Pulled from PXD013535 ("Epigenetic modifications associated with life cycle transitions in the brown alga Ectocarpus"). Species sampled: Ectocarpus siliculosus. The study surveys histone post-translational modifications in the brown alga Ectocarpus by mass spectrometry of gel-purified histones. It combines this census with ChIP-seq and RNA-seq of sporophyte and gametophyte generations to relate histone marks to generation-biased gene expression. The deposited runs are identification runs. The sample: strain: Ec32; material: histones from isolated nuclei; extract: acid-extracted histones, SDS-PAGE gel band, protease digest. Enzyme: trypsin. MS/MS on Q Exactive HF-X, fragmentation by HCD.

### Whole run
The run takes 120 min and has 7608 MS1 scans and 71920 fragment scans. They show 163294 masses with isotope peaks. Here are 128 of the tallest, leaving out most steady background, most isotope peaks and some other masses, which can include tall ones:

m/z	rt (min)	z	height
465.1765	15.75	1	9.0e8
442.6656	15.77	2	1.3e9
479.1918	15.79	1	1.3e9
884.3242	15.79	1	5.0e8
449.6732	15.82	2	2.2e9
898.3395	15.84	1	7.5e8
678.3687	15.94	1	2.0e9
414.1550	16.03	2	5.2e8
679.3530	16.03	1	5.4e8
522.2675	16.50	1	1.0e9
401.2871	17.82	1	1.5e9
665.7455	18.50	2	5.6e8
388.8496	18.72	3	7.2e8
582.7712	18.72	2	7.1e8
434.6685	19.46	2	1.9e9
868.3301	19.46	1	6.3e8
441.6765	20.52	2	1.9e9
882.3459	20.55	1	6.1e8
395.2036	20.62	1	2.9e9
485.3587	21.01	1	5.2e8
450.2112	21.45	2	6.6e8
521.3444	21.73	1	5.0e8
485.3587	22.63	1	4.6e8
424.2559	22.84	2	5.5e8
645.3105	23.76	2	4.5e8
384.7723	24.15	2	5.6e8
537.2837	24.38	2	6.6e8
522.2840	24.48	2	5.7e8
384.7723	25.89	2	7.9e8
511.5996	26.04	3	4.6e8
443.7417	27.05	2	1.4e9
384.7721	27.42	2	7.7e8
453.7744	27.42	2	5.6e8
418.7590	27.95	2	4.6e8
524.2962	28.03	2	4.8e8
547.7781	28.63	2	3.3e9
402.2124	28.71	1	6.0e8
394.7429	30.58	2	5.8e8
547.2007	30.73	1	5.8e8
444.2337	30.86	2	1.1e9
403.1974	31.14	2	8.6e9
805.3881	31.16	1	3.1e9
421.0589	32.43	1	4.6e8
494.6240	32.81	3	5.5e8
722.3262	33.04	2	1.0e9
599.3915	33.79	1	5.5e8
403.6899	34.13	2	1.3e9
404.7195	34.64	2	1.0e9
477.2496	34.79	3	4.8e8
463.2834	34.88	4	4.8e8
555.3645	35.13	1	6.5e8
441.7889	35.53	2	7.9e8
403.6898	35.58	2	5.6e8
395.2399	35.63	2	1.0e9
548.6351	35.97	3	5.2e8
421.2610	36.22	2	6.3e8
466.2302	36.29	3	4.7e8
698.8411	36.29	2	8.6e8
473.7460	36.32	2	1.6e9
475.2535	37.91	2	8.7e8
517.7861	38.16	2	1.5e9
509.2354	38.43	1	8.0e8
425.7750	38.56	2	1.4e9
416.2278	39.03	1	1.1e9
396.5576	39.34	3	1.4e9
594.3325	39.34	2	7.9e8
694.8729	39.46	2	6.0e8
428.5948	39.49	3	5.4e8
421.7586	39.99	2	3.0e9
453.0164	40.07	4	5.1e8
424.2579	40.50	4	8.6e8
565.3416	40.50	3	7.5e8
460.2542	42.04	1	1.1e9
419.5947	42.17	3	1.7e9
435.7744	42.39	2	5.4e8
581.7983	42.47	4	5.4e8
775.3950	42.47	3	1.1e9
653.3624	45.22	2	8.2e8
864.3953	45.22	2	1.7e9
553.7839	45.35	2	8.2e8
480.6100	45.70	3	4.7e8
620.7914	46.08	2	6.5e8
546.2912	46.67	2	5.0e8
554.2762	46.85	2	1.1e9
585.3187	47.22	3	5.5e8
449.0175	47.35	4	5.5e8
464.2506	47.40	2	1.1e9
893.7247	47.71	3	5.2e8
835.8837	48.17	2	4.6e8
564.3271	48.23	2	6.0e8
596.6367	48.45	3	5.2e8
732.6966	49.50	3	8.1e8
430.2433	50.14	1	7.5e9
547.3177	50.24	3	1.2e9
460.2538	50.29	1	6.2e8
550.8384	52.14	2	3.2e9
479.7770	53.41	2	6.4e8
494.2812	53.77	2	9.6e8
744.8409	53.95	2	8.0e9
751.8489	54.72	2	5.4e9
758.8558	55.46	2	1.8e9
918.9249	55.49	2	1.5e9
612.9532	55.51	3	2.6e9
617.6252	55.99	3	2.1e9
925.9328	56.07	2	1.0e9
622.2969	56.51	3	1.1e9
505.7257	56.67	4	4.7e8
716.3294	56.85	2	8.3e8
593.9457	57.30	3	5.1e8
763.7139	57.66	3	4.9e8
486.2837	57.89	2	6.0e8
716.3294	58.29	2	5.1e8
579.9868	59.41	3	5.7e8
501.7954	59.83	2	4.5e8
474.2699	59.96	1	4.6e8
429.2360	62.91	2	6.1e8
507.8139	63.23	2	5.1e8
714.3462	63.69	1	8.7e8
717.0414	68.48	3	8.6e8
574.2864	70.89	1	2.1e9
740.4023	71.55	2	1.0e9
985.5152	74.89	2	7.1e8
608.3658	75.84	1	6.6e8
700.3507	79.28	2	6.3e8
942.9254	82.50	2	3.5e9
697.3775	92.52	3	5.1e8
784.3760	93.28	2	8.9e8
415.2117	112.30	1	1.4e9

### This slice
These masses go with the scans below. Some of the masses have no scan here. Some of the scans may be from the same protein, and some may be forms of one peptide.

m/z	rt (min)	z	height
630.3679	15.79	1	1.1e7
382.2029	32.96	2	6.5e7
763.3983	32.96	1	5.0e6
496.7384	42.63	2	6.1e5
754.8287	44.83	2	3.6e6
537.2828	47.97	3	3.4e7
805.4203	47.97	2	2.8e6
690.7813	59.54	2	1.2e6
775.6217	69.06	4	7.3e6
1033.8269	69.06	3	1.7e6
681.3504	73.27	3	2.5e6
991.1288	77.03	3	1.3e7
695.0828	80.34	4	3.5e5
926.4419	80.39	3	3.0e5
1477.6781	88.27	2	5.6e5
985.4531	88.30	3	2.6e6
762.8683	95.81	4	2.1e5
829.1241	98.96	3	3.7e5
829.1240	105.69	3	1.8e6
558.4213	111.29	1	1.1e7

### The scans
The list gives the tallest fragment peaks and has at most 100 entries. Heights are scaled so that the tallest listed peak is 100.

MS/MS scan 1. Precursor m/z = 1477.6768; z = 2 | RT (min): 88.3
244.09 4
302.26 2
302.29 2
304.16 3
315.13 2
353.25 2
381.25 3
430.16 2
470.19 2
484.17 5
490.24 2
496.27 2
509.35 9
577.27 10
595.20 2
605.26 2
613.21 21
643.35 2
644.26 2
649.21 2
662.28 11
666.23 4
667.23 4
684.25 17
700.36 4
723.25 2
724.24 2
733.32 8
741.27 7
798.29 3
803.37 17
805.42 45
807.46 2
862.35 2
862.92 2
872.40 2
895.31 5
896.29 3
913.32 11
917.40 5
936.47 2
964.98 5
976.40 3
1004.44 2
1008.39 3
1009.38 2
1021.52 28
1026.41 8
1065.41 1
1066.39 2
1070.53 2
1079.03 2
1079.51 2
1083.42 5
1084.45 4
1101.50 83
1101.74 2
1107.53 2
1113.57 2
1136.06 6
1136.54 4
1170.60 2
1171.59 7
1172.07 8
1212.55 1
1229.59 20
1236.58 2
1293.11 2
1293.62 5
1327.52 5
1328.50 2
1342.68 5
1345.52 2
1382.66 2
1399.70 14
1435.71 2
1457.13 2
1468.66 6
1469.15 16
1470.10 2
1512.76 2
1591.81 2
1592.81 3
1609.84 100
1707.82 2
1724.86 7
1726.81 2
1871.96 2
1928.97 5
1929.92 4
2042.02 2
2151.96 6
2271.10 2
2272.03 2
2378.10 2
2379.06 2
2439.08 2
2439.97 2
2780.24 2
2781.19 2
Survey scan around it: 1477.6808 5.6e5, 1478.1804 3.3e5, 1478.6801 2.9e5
Ranked matches:
* [-17.0265]-QEENEAGGDLGFDPLGLKPSNPESWER 0.99
Fragment matches: [(1609.84, "y14"), (1101.50, "y9"), (805.42, "y14(2+)"), (1021.52, "y18(2+)"), (613.21, "b5"), (1229.59, "y10"), (803.37, "y6"), (684.25, "b6"), (1469.15, "parent-17(2+)"), (1399.70, "y12"), (913.32, "b9"), (577.27, "y4"), (509.35, "internal PLGLK"), (1026.41, "b10"), (741.27, "b7"), (1724.86, "y15"), (1468.66, "parent-18(2+)"), (1136.06, "y21(2+)"), (2151.96, "b21"), (895.31, "b9-18"), (964.98, "y17(2+)"), (1083.42, "b11"), (1293.62, "y24(2+) isotope"), (1342.68, "y11"), (1928.97, "y17"), (484.17, "b4"), (1327.52, "b13-18"), (917.40, "y7"), (667.23, "b6-17"), (666.23, "b6-18"), (244.09, "internal EN"), (1084.45, "y9-17"), (896.29, "b9-17"), (381.25, "internal PLGL"), (1592.81, "y14-17"), (1008.39, "b10-18"), (304.16, "y2"), (798.29, "b8"), (862.92, "y15(2+)"), (723.25, "b7-18"), (1070.53, "y19-17(2+)"), (936.47, "y16(2+)"), (1328.50, "b13-17"), (1004.44, "y8"), (1293.11, "y24(2+)"), (315.13, "internal NEA"), (1707.82, "y15-17"), (1107.53, "y20(2+)"), (490.24, "y3"), (2042.02, "y18"), (2271.10, "y21"), (1591.81, "y14-18"), (1345.52, "b13"), (1382.66, "y12-17"), (2378.10, "b23"), (724.24, "b7-17"), (2780.24, "b26"), (595.20, "b5-18"), (1066.39, "b11-17"), (1009.38, "b10-17"), (1079.03, "y19(2+)"), (1065.41, "b11-18"), (1212.55, "y10-17")]

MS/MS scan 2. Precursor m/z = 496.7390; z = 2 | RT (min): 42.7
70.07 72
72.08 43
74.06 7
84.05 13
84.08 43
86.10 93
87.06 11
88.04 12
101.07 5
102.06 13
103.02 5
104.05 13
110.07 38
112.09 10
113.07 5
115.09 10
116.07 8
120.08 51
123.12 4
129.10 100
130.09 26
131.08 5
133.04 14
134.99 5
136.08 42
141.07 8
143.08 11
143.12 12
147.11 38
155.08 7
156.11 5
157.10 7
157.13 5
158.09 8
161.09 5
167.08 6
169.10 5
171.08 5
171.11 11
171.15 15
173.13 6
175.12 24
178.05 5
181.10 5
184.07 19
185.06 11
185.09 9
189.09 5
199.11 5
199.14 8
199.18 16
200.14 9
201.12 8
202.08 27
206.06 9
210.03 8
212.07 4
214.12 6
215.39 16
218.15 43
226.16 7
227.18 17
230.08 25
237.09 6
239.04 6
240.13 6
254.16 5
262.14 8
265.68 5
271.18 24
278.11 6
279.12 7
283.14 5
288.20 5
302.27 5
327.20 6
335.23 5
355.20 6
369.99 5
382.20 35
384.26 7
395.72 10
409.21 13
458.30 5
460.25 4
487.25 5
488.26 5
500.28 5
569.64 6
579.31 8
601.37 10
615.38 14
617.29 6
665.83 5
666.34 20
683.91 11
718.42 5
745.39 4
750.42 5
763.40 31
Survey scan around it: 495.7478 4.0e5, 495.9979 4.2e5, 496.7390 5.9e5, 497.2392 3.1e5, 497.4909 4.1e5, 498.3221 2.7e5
Ranked matches:
* NDPSGIFDK 0.99
Fragment matches: [(129.10, "y1-18"), (86.10, "immonium L/I"), (70.07, "immonium P"), (120.08, "immonium F"), (84.08, "immonium K-17"), (147.11, "y1"), (382.20, "y7(2+)"), (763.40, "y7"), (202.08, "a2"), (130.09, "y1-17"), (230.08, "b2"), (666.34, "y6"), (409.21, "y3"), (88.04, "immonium D"), (87.06, "a1"), (262.14, "y2"), (579.31, "y5"), (355.20, "internal PSGI"), (212.07, "b2-18"), (745.39, "y7-18")]

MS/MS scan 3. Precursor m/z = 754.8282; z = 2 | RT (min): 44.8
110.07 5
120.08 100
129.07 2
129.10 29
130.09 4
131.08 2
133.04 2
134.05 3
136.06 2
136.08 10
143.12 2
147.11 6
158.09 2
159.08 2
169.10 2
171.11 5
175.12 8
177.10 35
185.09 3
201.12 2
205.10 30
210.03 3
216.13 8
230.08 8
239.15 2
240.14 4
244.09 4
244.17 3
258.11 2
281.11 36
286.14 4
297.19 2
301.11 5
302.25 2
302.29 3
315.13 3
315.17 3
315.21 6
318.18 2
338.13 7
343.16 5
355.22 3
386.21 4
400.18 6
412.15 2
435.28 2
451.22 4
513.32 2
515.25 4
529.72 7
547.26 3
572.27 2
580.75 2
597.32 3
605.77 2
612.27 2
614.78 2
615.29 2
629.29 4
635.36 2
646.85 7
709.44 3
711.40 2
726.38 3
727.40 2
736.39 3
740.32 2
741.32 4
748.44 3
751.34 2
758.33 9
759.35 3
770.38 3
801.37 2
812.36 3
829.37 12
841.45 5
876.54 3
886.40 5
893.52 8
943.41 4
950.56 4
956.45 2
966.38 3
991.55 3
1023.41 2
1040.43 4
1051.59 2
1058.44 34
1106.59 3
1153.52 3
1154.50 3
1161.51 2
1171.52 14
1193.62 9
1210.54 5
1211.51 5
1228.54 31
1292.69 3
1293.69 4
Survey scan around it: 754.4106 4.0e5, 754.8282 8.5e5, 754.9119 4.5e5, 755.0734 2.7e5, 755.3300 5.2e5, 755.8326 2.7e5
Ranked matches:
* KQEENEAGGDLGFD 0.99
Fragment matches: [(120.08, "immonium F"), (281.11, "y2"), (177.10, "internal GF-28"), (1058.44, "b10"), (1228.54, "b12"), (205.10, "internal GF"), (1171.52, "b11"), (829.37, "b7"), (758.33, "b6"), (230.08, "internal GGD"), (529.72, "b10(2+)"), (338.13, "y3"), (1211.51, "b12-17"), (301.11, "internal AGGD"), (1210.54, "b12-18"), (343.16, "internal GGDL"), (886.40, "b8"), (171.11, "internal LG"), (240.14, "b2-17"), (629.29, "b5"), (515.25, "b4"), (286.14, "internal GDL"), (451.22, "y4"), (386.21, "b3"), (741.32, "b6-17"), (244.09, "internal EN"), (1040.43, "b10-18"), (943.41, "b9"), (1154.50, "b11-17"), (134.05, "y1"), (812.36, "b7-17"), (315.13, "internal NEA"), (1153.52, "b11-18"), (615.29, "b12(2+) isotope"), (143.12, "internal LG-28"), (614.78, "b12(2+)"), (605.77, "b12-18(2+)"), (612.27, "b5-17"), (740.32, "b6-18"), (318.18, "internal LGF"), (129.07, "internal AG"), (258.11, "internal QE"), (801.37, "a7"), (239.15, "b2-18")]

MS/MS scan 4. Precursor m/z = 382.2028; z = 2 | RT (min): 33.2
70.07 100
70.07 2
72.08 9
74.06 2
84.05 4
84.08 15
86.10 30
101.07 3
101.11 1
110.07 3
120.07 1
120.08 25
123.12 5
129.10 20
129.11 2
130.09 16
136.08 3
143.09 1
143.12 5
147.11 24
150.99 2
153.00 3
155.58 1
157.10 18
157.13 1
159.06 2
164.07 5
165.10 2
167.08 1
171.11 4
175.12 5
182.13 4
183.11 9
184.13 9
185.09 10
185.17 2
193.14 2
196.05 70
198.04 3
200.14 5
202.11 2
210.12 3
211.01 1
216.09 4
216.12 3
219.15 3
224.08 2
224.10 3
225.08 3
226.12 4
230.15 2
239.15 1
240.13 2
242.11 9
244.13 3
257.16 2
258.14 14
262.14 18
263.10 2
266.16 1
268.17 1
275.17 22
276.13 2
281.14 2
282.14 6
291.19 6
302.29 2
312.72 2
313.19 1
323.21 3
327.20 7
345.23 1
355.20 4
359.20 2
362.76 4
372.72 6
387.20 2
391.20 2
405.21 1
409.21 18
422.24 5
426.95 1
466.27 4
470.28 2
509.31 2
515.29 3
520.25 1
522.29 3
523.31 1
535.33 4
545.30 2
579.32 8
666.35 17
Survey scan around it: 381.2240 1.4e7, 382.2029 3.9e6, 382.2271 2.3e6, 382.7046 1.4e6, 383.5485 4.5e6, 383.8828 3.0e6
Against scan 2, this peptide measures about 229.07 Da lighter. Shared peaks include scan 2's y1, y2, y3, y5 and y6.
Ranked matches:
* PSGIFDK 0.99
Fragment matches: [(70.07, "immonium P"), (86.10, "immonium L/I"), (120.08, "immonium F"), (147.11, "y1"), (129.10, "y1-18"), (157.10, "a2"), (262.14, "y2"), (409.21, "y3"), (666.35, "y6"), (130.09, "y1-17"), (84.08, "immonium K-17"), (258.14, "internal SGI"), (185.09, "b2"), (242.11, "b3"), (579.32, "y5"), (327.20, "a4"), (143.12, "internal GI-28"), (355.20, "b4"), (171.11, "internal GI"), (224.10, "b3-18"), (522.29, "y4"), (244.13, "y2-18"), (240.13, "internal SGI-18"), (263.10, "internal FD"), (391.20, "y3-18"), (405.21, "internal SGIF"), (101.11, "immonium K"), (167.08, "b2-18")]

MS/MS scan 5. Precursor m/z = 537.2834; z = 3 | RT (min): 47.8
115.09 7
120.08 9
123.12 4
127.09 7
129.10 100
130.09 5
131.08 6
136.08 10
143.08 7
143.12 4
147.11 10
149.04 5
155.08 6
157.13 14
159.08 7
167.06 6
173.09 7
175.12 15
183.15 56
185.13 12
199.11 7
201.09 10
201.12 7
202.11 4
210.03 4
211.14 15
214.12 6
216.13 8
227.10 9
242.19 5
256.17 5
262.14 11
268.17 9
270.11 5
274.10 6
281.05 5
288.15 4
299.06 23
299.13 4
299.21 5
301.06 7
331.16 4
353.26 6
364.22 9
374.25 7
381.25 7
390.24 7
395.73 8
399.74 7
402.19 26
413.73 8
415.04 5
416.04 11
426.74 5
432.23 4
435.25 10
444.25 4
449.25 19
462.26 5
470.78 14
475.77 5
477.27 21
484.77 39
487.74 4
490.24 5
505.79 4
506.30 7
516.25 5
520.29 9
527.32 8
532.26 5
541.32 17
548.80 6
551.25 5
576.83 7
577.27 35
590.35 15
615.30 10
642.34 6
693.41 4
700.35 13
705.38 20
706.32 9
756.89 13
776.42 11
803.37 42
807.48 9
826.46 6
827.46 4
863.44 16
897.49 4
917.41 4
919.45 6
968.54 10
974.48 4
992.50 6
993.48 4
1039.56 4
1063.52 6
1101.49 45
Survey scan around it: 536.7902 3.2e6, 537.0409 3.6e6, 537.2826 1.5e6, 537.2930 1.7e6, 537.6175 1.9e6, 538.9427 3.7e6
Compared with scan 1, this peptide measures about 1344.51 Da lighter. The peaks in common include scan 1's y3, y4, y6, y7 and y9.
Ranked matches:
* PLGLKPSNPESWER 0.99
Fragment matches: [(183.15, "a2"), (1101.49, "y9"), (803.37, "y6"), (577.27, "y4"), (402.19, "y6(2+)"), (211.14, "b2"), (175.12, "y1"), (756.89, "y13(2+)"), (700.35, "y12(2+)"), (615.30, "y10(2+)"), (706.32, "y5"), (268.17, "b3"), (807.48, "b8"), (395.73, "b8-17(2+)"), (381.25, "b4"), (353.26, "a4"), (551.25, "y9(2+)"), (490.24, "y3"), (299.21, "internal GLK"), (299.13, "internal PSN"), (917.41, "y7")]

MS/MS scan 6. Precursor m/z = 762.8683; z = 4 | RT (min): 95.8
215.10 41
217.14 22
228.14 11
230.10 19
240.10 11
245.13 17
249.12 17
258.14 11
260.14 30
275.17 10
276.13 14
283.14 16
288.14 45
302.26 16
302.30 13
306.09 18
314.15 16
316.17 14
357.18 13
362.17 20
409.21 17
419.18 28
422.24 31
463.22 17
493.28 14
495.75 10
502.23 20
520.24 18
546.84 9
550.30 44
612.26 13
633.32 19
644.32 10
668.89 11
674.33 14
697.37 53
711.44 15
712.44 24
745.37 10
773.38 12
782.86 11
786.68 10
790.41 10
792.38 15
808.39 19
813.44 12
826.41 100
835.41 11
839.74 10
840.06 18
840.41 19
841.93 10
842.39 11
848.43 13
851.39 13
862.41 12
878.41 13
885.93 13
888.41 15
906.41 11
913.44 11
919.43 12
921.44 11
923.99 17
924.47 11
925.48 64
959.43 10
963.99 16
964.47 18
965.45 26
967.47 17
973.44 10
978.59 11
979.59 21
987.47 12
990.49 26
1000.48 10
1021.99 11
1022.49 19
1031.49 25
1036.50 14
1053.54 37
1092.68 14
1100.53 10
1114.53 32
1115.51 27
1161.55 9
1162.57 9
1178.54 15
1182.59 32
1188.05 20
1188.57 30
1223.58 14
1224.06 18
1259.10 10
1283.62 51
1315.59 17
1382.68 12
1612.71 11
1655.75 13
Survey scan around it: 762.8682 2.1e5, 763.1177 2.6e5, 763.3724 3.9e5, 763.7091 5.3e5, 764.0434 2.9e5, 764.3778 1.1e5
Ranked matches:
* IC[+71.0371]MLAAFGQITQHFTHWNDPSGIFDK 0.40
* other 0.60
Fragment matches: [(288.14, "b2"), (1114.53, "y19(2+)"), (260.14, "a2"), (419.18, "b3"), (965.45, "y16(2+)"), (1188.05, "y20(2+)"), (808.39, "b14-17(2+)"), (1022.49, "y17(2+) isotope"), (1315.59, "y11"), (409.21, "y3"), (1178.54, "y10"), (792.38, "y20(3+)"), (1223.58, "y21(2+)"), (674.33, "b6"), (878.41, "b8"), (842.39, "y14-17(2+)"), (906.41, "y15-17(2+)"), (1021.99, "y17(2+)"), (1259.10, "y22(2+)"), (839.74, "y22(3+)")]

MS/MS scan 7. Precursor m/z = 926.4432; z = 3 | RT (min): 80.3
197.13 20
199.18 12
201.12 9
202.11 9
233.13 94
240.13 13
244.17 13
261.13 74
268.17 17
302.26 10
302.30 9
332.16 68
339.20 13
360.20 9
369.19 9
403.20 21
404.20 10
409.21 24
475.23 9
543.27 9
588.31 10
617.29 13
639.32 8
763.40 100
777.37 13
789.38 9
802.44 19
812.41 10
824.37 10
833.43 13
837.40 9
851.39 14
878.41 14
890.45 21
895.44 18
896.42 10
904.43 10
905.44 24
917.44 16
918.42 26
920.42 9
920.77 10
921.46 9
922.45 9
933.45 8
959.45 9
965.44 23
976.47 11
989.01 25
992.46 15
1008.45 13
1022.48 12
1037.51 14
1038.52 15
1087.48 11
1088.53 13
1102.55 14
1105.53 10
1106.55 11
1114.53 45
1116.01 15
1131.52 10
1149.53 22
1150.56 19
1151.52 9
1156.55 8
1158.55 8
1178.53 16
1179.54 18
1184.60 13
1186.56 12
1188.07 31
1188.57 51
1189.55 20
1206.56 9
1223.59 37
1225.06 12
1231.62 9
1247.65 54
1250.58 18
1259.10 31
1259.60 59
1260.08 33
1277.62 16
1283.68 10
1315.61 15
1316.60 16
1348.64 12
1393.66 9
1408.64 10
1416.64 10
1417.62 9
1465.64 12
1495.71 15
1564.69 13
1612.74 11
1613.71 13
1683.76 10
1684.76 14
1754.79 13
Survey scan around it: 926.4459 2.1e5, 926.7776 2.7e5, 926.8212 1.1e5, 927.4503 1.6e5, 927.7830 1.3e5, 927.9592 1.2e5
Ranked matches:
* M[+15.9949]LAAFGQITQHFTHWNDPSGIFDK 0.90
Fragment matches: [(763.40, "y7"), (233.13, "a2"), (261.13, "b2"), (332.16, "b3"), (1259.60, "y22(2+) isotope"), (1188.57, "y20(2+) isotope"), (1114.53, "y19(2+)"), (1223.59, "y21(2+)"), (1259.10, "y22(2+)"), (1188.07, "y20(2+)"), (409.21, "y3"), (965.44, "y16(2+)"), (403.20, "b4"), (197.13, "b2-64"), (1179.54, "y20-17(2+)"), (1250.58, "y22-17(2+)"), (268.17, "b3-64"), (1316.60, "y11 isotope"), (1178.53, "y10"), (1315.61, "y11"), (992.46, "y9"), (1684.76, "y14-17 isotope"), (617.29, "internal PSGIFD"), (339.20, "b4-64"), (920.77, "parent-17(3+)"), (1683.76, "y14-17"), (1416.64, "y12"), (1105.53, "y19-18(2+)")]

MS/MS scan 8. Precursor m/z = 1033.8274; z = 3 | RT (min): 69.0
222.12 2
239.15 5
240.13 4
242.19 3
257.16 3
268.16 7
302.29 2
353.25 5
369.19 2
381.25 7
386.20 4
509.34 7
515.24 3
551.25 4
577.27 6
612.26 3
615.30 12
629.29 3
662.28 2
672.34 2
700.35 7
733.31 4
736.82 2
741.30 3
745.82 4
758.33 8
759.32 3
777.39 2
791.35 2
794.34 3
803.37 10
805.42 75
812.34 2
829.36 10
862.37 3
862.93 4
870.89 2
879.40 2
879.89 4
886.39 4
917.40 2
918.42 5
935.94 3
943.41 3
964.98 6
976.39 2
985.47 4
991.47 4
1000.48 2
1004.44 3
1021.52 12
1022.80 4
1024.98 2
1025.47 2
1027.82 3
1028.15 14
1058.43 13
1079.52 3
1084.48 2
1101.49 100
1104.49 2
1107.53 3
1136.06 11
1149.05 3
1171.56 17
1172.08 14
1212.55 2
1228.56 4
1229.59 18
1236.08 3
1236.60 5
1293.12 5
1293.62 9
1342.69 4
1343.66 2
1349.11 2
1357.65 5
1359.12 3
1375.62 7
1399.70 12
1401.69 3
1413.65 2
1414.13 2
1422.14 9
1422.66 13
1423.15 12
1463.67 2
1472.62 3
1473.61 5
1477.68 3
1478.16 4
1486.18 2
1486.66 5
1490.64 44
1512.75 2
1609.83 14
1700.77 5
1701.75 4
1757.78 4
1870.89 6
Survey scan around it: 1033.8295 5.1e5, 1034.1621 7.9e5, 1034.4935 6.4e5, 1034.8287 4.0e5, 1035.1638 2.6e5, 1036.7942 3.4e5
Against scan 5, the neutral mass is about 1489.63 Da heavier. The peaks in common include scan 5's y4, y6, y7, y9, y9(2+), y10(2+) and y12(2+). Moved by the same mass: that scan's b2 to 1700.77 (b16 here), b3 to 1757.78 (b17 here), b4 to 1870.89 (b18 here).
Ranked matches:
* KQEENEAGGDLGFDPLGLKPSNPESWER 0.99
Fragment matches: [(1101.49, "y9"), (805.42, "y14(2+)"), (1490.64, "b14"), (1229.59, "y10"), (1171.56, "y22(2+)"), (1609.83, "y14"), (1028.15, "parent-17(3+)"), (1058.43, "b10"), (1399.70, "y12"), (1021.52, "y18(2+)"), (615.30, "y10(2+)"), (1136.06, "y21(2+)"), (803.37, "y6"), (829.36, "b7"), (1293.62, "y24(2+) isotope"), (1422.14, "y26(2+)"), (758.33, "b6"), (1375.62, "b13"), (268.16, "internal PLG"), (509.34, "internal PLGLK"), (381.25, "internal PLGL"), (700.35, "y12(2+)"), (964.98, "y17(2+)"), (577.27, "y4"), (1870.89, "b18"), (1357.65, "y25(2+)"), (1473.61, "b14-17"), (239.15, "b2-18"), (1700.77, "b16"), (1293.12, "y24(2+)"), (386.20, "b3"), (240.13, "b2-17"), (1342.69, "y11"), (991.47, "b19-17(2+)"), (879.89, "b17(2+) isotope"), (745.82, "b14(2+)"), (1228.56, "b12"), (1757.78, "b17"), (862.93, "y15(2+)"), (551.25, "y9(2+)"), (886.39, "b8"), (794.34, "b15(2+)"), (1027.82, "parent-18(3+)"), (257.16, "b2"), (242.19, "internal LK"), (1107.53, "y20(2+)"), (1236.08, "y23(2+)"), (515.24, "b4"), (1004.44, "y8"), (1477.68, "y27-17(2+)"), (943.41, "b9"), (935.94, "b18(2+)"), (629.29, "b5"), (741.30, "b6-17"), (612.26, "b5-17"), (1149.05, "b22(2+)"), (1472.62, "b14-18"), (917.40, "y7"), (879.40, "b17(2+)"), (1486.18, "y27(2+)"), (1512.75, "y13"), (870.89, "b17-17(2+)"), (736.82, "b14-18(2+)"), (812.34, "b7-17"), (1413.65, "y26-17(2+)"), (1212.55, "y10-17"), (1084.48, "y9-17"), (1349.11, "y25-17(2+)")]

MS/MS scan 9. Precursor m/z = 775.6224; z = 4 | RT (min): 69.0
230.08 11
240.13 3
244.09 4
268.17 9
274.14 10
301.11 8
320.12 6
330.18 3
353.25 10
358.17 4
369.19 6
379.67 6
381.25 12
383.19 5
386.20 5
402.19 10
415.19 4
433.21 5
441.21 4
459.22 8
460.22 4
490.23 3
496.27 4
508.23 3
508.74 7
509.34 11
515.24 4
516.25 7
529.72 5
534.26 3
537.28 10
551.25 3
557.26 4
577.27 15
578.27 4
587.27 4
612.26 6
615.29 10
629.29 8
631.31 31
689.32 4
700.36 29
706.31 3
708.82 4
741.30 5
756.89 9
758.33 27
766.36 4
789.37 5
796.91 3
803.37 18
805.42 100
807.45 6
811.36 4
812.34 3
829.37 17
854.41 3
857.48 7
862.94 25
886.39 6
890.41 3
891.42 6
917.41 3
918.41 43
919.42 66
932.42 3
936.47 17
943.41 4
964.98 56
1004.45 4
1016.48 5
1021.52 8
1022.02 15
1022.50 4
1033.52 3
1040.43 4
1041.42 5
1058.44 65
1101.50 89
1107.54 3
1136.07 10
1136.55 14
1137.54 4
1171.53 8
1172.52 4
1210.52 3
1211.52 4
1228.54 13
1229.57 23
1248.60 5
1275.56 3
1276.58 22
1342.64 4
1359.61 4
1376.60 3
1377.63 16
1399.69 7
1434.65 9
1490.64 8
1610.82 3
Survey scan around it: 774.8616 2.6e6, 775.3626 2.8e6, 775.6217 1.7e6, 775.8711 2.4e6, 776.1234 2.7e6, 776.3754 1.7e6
Same neutral mass as scan 8, in a different charge state and at about the same time. Shared peaks include scan 8's y12, y12(2+), y14(2+), y15(2+), y17(2+), y18(2+), y20(2+) and y21(2+).
Ranked matches:
* KQEENEAGGDLGFDPLGLKPSNPESWER 0.99
Fragment matches: [(805.42, "y14(2+)"), (1101.50, "y9"), (1058.44, "b10"), (964.98, "y17(2+)"), (700.36, "y12(2+)"), (758.33, "b6"), (862.94, "y15(2+)"), (1229.57, "y10"), (803.37, "y6"), (829.37, "b7"), (936.47, "y16(2+)"), (577.27, "y4"), (1022.02, "y18(2+) isotope"), (1228.54, "b12"), (381.25, "internal PLGL"), (230.08, "internal GGD"), (509.34, "internal PLGLK"), (615.29, "y10(2+)"), (537.28, "y14(3+)"), (1136.07, "y21(2+)"), (402.19, "y6(2+)"), (756.89, "y13(2+)"), (268.17, "internal PLG"), (629.29, "b5"), (1021.52, "y18(2+)"), (1490.64, "b14"), (301.11, "internal AGGD"), (1171.53, "b11"), (1399.69, "y12"), (612.26, "b5-17"), (886.39, "b8"), (320.12, "internal GFD"), (379.67, "b6(2+)"), (529.72, "b10(2+)"), (741.30, "b6-17"), (1041.42, "b10-17"), (433.21, "internal DLGF"), (383.19, "internal DPLG"), (386.20, "b3"), (943.41, "b9"), (515.24, "b4"), (1004.45, "y8"), (415.19, "b7(2+)"), (244.09, "internal EN"), (1211.52, "b12-17"), (1040.43, "b10-18"), (766.36, "b22(3+)"), (811.36, "b7-18"), (854.41, "y15-17(2+)"), (917.41, "y7"), (490.23, "y3"), (240.13, "b2-17"), (796.91, "y14-17(2+)"), (812.34, "b7-17"), (706.31, "y5"), (1210.52, "b12-18"), (1107.54, "y20(2+)"), (551.25, "y9(2+)")]

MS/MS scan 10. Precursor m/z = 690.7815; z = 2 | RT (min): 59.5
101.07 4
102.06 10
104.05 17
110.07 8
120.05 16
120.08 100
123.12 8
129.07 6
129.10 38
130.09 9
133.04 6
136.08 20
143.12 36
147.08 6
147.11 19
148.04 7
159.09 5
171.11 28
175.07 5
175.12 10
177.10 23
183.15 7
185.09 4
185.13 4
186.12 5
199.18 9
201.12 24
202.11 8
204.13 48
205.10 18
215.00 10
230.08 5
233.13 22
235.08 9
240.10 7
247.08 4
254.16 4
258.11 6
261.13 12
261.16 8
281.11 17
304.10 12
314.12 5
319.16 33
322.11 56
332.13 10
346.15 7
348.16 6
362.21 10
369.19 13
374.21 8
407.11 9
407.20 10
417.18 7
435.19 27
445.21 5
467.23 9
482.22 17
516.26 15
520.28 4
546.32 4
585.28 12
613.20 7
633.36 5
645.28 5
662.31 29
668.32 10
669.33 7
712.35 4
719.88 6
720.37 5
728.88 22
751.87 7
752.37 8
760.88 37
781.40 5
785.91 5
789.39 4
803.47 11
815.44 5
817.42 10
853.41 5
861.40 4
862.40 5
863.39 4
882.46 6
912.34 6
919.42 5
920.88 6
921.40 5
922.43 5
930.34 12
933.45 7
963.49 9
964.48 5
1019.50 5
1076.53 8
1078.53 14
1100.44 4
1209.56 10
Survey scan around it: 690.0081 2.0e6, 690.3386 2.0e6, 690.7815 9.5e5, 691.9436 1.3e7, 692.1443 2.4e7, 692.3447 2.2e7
Ranked matches: unidentified

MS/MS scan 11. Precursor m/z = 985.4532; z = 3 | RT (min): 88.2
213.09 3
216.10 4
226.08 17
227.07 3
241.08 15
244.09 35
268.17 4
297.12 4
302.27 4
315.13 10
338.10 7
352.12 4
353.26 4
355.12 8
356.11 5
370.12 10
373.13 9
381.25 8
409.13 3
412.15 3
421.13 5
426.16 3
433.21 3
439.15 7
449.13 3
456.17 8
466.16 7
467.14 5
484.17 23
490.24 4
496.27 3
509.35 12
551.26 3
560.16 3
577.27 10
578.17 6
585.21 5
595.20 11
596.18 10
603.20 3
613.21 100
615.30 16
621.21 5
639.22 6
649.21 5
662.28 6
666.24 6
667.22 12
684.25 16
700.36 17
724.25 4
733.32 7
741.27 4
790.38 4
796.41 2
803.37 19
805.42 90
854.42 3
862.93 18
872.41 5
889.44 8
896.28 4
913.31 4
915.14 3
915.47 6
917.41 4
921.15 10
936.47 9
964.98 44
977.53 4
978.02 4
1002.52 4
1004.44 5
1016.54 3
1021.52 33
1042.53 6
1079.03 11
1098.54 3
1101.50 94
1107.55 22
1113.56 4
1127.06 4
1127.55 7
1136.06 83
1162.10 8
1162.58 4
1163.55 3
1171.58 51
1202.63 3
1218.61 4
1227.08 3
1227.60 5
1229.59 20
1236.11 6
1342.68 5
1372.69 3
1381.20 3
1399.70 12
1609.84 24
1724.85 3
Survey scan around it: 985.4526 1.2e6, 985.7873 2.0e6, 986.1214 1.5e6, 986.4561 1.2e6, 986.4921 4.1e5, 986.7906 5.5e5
The same neutral mass as scan 1, at another charge and at about the same time. The peaks in common include that scan's y15, y15(2+), y16(2+), y17(2+), y18(2+), y19(2+), y20(2+) and y21(2+).
Ranked matches:
* [-17.0265]-QEENEAGGDLGFDPLGLKPSNPESWER 0.99
Fragment matches: [(613.21, "b5"), (1101.50, "y9"), (805.42, "y14(2+)"), (1136.06, "y21(2+)"), (1171.58, "y22(2+)"), (964.98, "y17(2+)"), (244.09, "internal EN"), (1021.52, "y18(2+)"), (1609.84, "y14"), (484.17, "b4"), (1107.55, "y20(2+)"), (1229.59, "y10"), (803.37, "y6"), (862.93, "y15(2+)"), (700.36, "y12(2+)"), (226.08, "internal EN-18"), (615.30, "y10(2+)"), (684.25, "b6"), (241.08, "b2"), (1399.70, "y12"), (509.35, "internal PLGLK"), (667.22, "b6-17"), (1079.03, "y19(2+)"), (595.20, "b5-18"), (596.18, "b5-17"), (370.12, "b3"), (315.13, "internal NEA"), (577.27, "y4"), (373.13, "internal EEN"), (936.47, "y16(2+)"), (355.12, "internal EEN-18"), (456.17, "a4"), (381.25, "internal PLGL"), (1127.55, "y21-17(2+)"), (466.16, "b4-18"), (1236.11, "y23(2+)"), (666.24, "b6-18"), (467.14, "b4-17"), (1342.68, "y11"), (1004.44, "y8"), (1127.06, "y21-18(2+)"), (896.28, "b9-17"), (917.41, "y7"), (297.12, "internal NEA-18"), (741.27, "b7"), (268.17, "internal PLG"), (724.25, "b7-17"), (352.12, "b3-18"), (490.24, "y3"), (216.10, "internal EN-28"), (1098.54, "y20-18(2+)"), (854.42, "y15-17(2+)"), (213.09, "a2"), (551.26, "y9(2+)"), (1724.85, "y15"), (1227.08, "y23-18(2+)"), (433.21, "internal DLGF"), (796.41, "y14-18(2+)")]

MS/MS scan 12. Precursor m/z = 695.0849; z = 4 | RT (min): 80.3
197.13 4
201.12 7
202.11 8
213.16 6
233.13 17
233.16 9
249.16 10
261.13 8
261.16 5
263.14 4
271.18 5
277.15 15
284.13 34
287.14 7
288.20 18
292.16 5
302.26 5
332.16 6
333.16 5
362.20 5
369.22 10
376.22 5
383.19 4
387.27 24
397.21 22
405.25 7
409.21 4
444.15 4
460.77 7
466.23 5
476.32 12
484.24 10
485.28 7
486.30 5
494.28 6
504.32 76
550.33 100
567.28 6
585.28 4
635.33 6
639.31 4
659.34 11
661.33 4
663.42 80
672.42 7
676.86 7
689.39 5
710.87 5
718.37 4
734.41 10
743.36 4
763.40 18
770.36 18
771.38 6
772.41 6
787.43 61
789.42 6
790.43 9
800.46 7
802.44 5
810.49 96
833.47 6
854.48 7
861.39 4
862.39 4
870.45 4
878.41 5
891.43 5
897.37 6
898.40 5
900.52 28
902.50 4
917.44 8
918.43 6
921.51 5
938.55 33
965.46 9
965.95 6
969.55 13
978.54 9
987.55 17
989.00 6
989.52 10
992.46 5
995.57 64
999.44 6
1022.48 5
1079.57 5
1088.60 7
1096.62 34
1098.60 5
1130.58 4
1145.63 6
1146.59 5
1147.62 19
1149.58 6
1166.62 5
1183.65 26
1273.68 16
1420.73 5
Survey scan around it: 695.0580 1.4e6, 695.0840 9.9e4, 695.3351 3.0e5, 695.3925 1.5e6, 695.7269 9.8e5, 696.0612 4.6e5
Ranked matches:
* M[+15.9949]LAAFGQITQHFTHWNDPSGIFDK 0.50
* other 0.50
Fragment matches: [(763.40, "y7"), (233.13, "a2"), (965.46, "y16(2+)"), (261.13, "b2"), (999.44, "b17-17(2+)"), (332.16, "b3"), (878.41, "y8"), (992.46, "y9"), (862.39, "y8-17 isotope"), (743.36, "y19(3+)"), (861.39, "y8-17"), (197.13, "b2-64"), (409.21, "y3")]

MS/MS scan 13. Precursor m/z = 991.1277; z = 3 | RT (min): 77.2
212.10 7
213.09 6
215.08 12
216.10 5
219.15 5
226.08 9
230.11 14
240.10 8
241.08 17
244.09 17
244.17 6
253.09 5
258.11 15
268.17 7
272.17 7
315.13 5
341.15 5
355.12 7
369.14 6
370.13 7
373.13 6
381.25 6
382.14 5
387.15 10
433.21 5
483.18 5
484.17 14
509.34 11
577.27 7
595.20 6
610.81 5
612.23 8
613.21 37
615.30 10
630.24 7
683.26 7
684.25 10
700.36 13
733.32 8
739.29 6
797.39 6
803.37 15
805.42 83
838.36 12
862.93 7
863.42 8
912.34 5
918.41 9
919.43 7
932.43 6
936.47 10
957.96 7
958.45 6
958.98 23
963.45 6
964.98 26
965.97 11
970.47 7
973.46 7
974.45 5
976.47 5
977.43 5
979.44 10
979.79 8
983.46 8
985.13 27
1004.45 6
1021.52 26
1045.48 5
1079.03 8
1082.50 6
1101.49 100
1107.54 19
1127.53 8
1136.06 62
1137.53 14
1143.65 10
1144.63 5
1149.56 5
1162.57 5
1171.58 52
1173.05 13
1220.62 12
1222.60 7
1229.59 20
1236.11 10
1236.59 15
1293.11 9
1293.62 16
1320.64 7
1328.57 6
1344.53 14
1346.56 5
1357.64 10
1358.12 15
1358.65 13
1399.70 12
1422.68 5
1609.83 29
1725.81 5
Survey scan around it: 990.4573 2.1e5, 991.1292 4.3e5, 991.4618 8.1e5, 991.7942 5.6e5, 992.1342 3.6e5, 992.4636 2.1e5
Relative to scan 1, this peptide measures about 17.02 Da heavier. The peaks in common include scan 1's y15(2+), y16(2+), y17(2+), y18(2+), y19(2+), y20(2+), y21(2+) and y24(2+). Shifted by that mass: that scan's b5 to 630.24.
Ranked matches:
* QEENEAGGDLGFDPLGLKPSNPESWER 0.99
Fragment matches: [(1101.49, "y9"), (805.42, "y14(2+)"), (1136.06, "y21(2+)"), (1171.58, "y22(2+)"), (613.21, "b5-17"), (1609.83, "y14"), (985.13, "parent-18(3+)"), (1021.52, "y18(2+)"), (964.98, "y17(2+)"), (1229.59, "y10"), (1107.54, "y20(2+)"), (244.09, "internal EN"), (241.08, "b2-17"), (258.11, "b2"), (803.37, "y6"), (1344.53, "b13-18"), (484.17, "b4-17"), (230.11, "a2"), (700.36, "y12(2+)"), (1399.70, "y12"), (509.34, "internal PLGLK"), (387.15, "b3"), (684.25, "b6-17"), (615.30, "y10(2+)"), (1236.11, "y23(2+)"), (936.47, "y16(2+)"), (1357.64, "y25(2+)"), (226.08, "internal EN-18"), (1293.11, "y24(2+)"), (612.23, "b5-18"), (240.10, "b2-18"), (1127.53, "y21-17(2+)"), (1079.03, "y19(2+)"), (212.10, "internal NP"), (630.24, "b5"), (268.17, "internal PLG"), (683.26, "b6-18"), (577.27, "y4"), (370.13, "b3-17"), (355.12, "internal EEN-18"), (862.93, "y15(2+)"), (213.09, "internal DP"), (1004.45, "y8"), (369.14, "b3-18"), (373.13, "internal EEN"), (381.25, "internal PLGL"), (315.13, "internal NEA"), (216.10, "internal EN-28"), (483.18, "b4-18"), (433.21, "internal DLGF"), (912.34, "b9-18"), (1162.57, "y22-18(2+)"), (341.15, "internal NPE")]

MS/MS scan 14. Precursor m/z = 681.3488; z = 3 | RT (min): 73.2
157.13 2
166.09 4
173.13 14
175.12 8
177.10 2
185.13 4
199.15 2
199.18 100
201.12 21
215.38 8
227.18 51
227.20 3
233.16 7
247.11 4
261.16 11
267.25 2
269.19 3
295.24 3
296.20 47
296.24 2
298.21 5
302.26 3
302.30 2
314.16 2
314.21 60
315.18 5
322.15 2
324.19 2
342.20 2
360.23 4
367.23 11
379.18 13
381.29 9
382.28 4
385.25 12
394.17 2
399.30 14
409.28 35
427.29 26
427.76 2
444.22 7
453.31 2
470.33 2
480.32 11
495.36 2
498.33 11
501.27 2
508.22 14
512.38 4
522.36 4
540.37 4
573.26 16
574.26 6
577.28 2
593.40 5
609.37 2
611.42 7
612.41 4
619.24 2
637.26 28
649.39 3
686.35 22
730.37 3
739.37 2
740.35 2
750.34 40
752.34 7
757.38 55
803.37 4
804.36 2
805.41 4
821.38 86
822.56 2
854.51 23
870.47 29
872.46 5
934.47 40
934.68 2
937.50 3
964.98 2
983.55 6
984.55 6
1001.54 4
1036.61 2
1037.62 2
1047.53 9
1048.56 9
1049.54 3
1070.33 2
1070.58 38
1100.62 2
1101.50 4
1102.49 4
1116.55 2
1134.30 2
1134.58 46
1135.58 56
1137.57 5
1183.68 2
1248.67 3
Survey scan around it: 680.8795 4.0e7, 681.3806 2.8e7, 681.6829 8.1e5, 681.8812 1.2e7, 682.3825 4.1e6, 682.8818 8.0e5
Ranked matches: unassigned

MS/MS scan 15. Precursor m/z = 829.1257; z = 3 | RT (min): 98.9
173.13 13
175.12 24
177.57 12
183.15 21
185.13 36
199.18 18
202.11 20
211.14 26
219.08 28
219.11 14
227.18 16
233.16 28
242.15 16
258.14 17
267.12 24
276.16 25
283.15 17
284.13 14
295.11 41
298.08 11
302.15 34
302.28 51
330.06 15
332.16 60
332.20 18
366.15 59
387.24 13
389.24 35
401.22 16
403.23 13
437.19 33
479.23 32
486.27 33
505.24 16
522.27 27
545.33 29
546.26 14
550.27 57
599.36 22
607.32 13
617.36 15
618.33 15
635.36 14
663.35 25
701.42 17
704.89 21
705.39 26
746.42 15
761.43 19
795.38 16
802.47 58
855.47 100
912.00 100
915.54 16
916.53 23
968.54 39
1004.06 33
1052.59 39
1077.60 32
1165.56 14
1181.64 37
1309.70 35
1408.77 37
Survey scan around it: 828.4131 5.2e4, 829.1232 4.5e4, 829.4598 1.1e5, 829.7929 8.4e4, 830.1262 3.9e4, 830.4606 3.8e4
Ranked matches:
* LAM[+15.9949]FAILGMIVQEHITGVGVLEK 0.99
Fragment matches: [(855.47, "y16(2+)"), (912.00, "y17(2+)"), (332.16, "b3"), (366.15, "internal AM[+15.9949]F"), (802.47, "y8"), (550.27, "b5"), (295.11, "internal M[+15.9949]F"), (1052.59, "y10"), (968.54, "y18(2+)"), (1408.77, "y13"), (1181.64, "y11"), (185.13, "b2"), (1309.70, "y12"), (389.24, "y3"), (302.15, "internal LGM"), (486.27, "b5-64"), (1004.06, "y19(2+)"), (479.23, "b4"), (1077.60, "b10"), (545.33, "y5"), (219.08, "internal AM[+15.9949]"), (522.27, "a5"), (705.39, "y13(2+) isotope"), (276.16, "y2"), (663.35, "b6"), (267.12, "internal M[+15.9949]F-28"), (704.89, "y13(2+)"), (761.43, "y14(2+)"), (199.18, "internal IL-28"), (258.14, "y2-18"), (701.42, "y7"), (401.22, "internal GMIV"), (915.54, "y9"), (227.18, "internal IL"), (635.36, "a6"), (219.11, "internal FA")]

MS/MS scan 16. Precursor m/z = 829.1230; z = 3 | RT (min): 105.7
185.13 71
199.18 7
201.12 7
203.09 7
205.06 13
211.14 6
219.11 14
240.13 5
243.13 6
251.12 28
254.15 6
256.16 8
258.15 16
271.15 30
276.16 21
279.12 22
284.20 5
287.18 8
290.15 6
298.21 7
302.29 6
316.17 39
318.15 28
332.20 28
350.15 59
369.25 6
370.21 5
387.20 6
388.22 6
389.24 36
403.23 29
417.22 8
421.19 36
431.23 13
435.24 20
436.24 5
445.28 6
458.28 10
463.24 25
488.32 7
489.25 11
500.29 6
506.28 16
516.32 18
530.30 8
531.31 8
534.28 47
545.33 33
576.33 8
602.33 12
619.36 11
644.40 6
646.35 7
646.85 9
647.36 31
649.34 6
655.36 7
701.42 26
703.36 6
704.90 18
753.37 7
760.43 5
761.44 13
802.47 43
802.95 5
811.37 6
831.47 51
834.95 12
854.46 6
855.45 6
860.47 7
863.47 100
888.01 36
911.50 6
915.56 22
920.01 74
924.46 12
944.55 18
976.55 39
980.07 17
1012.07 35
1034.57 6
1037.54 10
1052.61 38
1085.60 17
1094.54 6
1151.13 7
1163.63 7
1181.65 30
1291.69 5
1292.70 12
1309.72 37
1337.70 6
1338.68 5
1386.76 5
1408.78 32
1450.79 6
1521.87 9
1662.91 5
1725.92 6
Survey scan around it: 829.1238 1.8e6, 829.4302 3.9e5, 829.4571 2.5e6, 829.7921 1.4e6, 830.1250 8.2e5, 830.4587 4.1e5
Same precursor as scan 15, but 7 min later. A modification may sit on another residue here, which would move the fragments between the two sites. Recurring here: that scan's y8, y9, y10, y11, y12, y13, y13(2+) and y14(2+).
Ranked matches:
* LAMFAILGM[+15.9949]IVQEHITGVGVLEK 0.99
Fragment matches: [(863.47, "y16(2+)"), (920.01, "y17(2+)"), (185.13, "b2"), (350.15, "internal AMF"), (831.47, "y16-64(2+)"), (534.28, "b5"), (802.47, "y8"), (316.17, "b3"), (976.55, "y18(2+)"), (1052.61, "y10"), (1309.72, "y12"), (389.24, "y3"), (421.19, "internal AMFA"), (888.01, "y17-64(2+)"), (1012.07, "y19(2+)"), (545.33, "y5"), (1408.78, "y13"), (647.36, "b6"), (1181.65, "y11"), (332.20, "internal FAI"), (251.12, "internal MF-28"), (318.15, "internal LGM[+15.9949]"), (701.42, "y7"), (463.24, "b4"), (279.12, "internal MF"), (915.56, "y9"), (276.16, "y2"), (435.24, "a4"), (704.90, "y13(2+)"), (944.55, "y18-64(2+)"), (980.07, "y19-64(2+)"), (1085.60, "y20(2+)"), (506.28, "a5"), (258.15, "y2-18"), (219.11, "internal FA"), (761.44, "y14(2+)"), (431.23, "internal ILGM[+15.9949]"), (205.06, "internal GM[+15.9949]"), (834.95, "y15(2+)"), (1292.70, "y12-17"), (619.36, "a6"), (458.28, "y9(2+)"), (1521.87, "y14"), (646.85, "y12-17(2+)"), (417.22, "internal GM[+15.9949]IV"), (256.16, "internal VGV"), (655.36, "y12(2+)"), (298.21, "internal AIL"), (646.35, "y12-18(2+)"), (1151.13, "y21(2+)"), (203.09, "internal AM"), (445.28, "internal FAIL"), (854.46, "y16-18(2+)"), (243.13, "internal LE"), (644.40, "y6"), (911.50, "y17-17(2+)"), (369.25, "internal VGVL"), (1725.92, "y16"), (284.20, "internal ILG"), (802.95, "y15-64(2+)")]

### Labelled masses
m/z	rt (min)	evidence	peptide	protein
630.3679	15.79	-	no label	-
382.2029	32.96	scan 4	PSGIFDK	LHCP5
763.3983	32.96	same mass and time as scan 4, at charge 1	PSGIFDK	LHCP5
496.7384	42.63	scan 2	NDPSGIFDK	LHCP5
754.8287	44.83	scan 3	KQEENEAGGDLGFD	LHCP5
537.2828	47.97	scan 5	PLGLKPSNPESWER	LHCP5
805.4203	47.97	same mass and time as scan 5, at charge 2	PLGLKPSNPESWER	LHCP5
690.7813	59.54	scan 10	no label	-
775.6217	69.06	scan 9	KQEENEAGGDLGFDPLGLKPSNPESWER	LHCP5
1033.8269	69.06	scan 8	KQEENEAGGDLGFDPLGLKPSNPESWER	LHCP5
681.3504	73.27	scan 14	no label	-
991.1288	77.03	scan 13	QEENEAGGDLGFDPLGLKPSNPESWER	LHCP5
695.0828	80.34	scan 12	M[+15.9949]LAAFGQITQHFTHWNDPSGIFDK (only a guess)	LHCP5, if the peptide is right
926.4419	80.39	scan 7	M[+15.9949]LAAFGQITQHFTHWNDPSGIFDK	LHCP5
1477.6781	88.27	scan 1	[-17.0265]-QEENEAGGDLGFDPLGLKPSNPESWER	LHCP5
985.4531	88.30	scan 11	[-17.0265]-QEENEAGGDLGFDPLGLKPSNPESWER	LHCP5
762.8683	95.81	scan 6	IC[+71.0371]MLAAFGQITQHFTHWNDPSGIFDK (only a guess)	LHCP5, if the peptide is right
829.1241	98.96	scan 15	LAM[+15.9949]FAILGMIVQEHITGVGVLEK	LHCP5
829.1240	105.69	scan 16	LAMFAILGM[+15.9949]IVQEHITGVGVLEK	LHCP5
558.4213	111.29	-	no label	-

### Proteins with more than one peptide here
- Scans 1, 2, 3, 4, 5, 7, 8, 9, 11, 13, 15 and 16: 8 peptides of Light harvesting complex protein (LHCP5, D8LDI3). These scans cover residues 104-127, 163-190 and 201-223 of its 231 residues. Scans 6 and 12 may belong here too.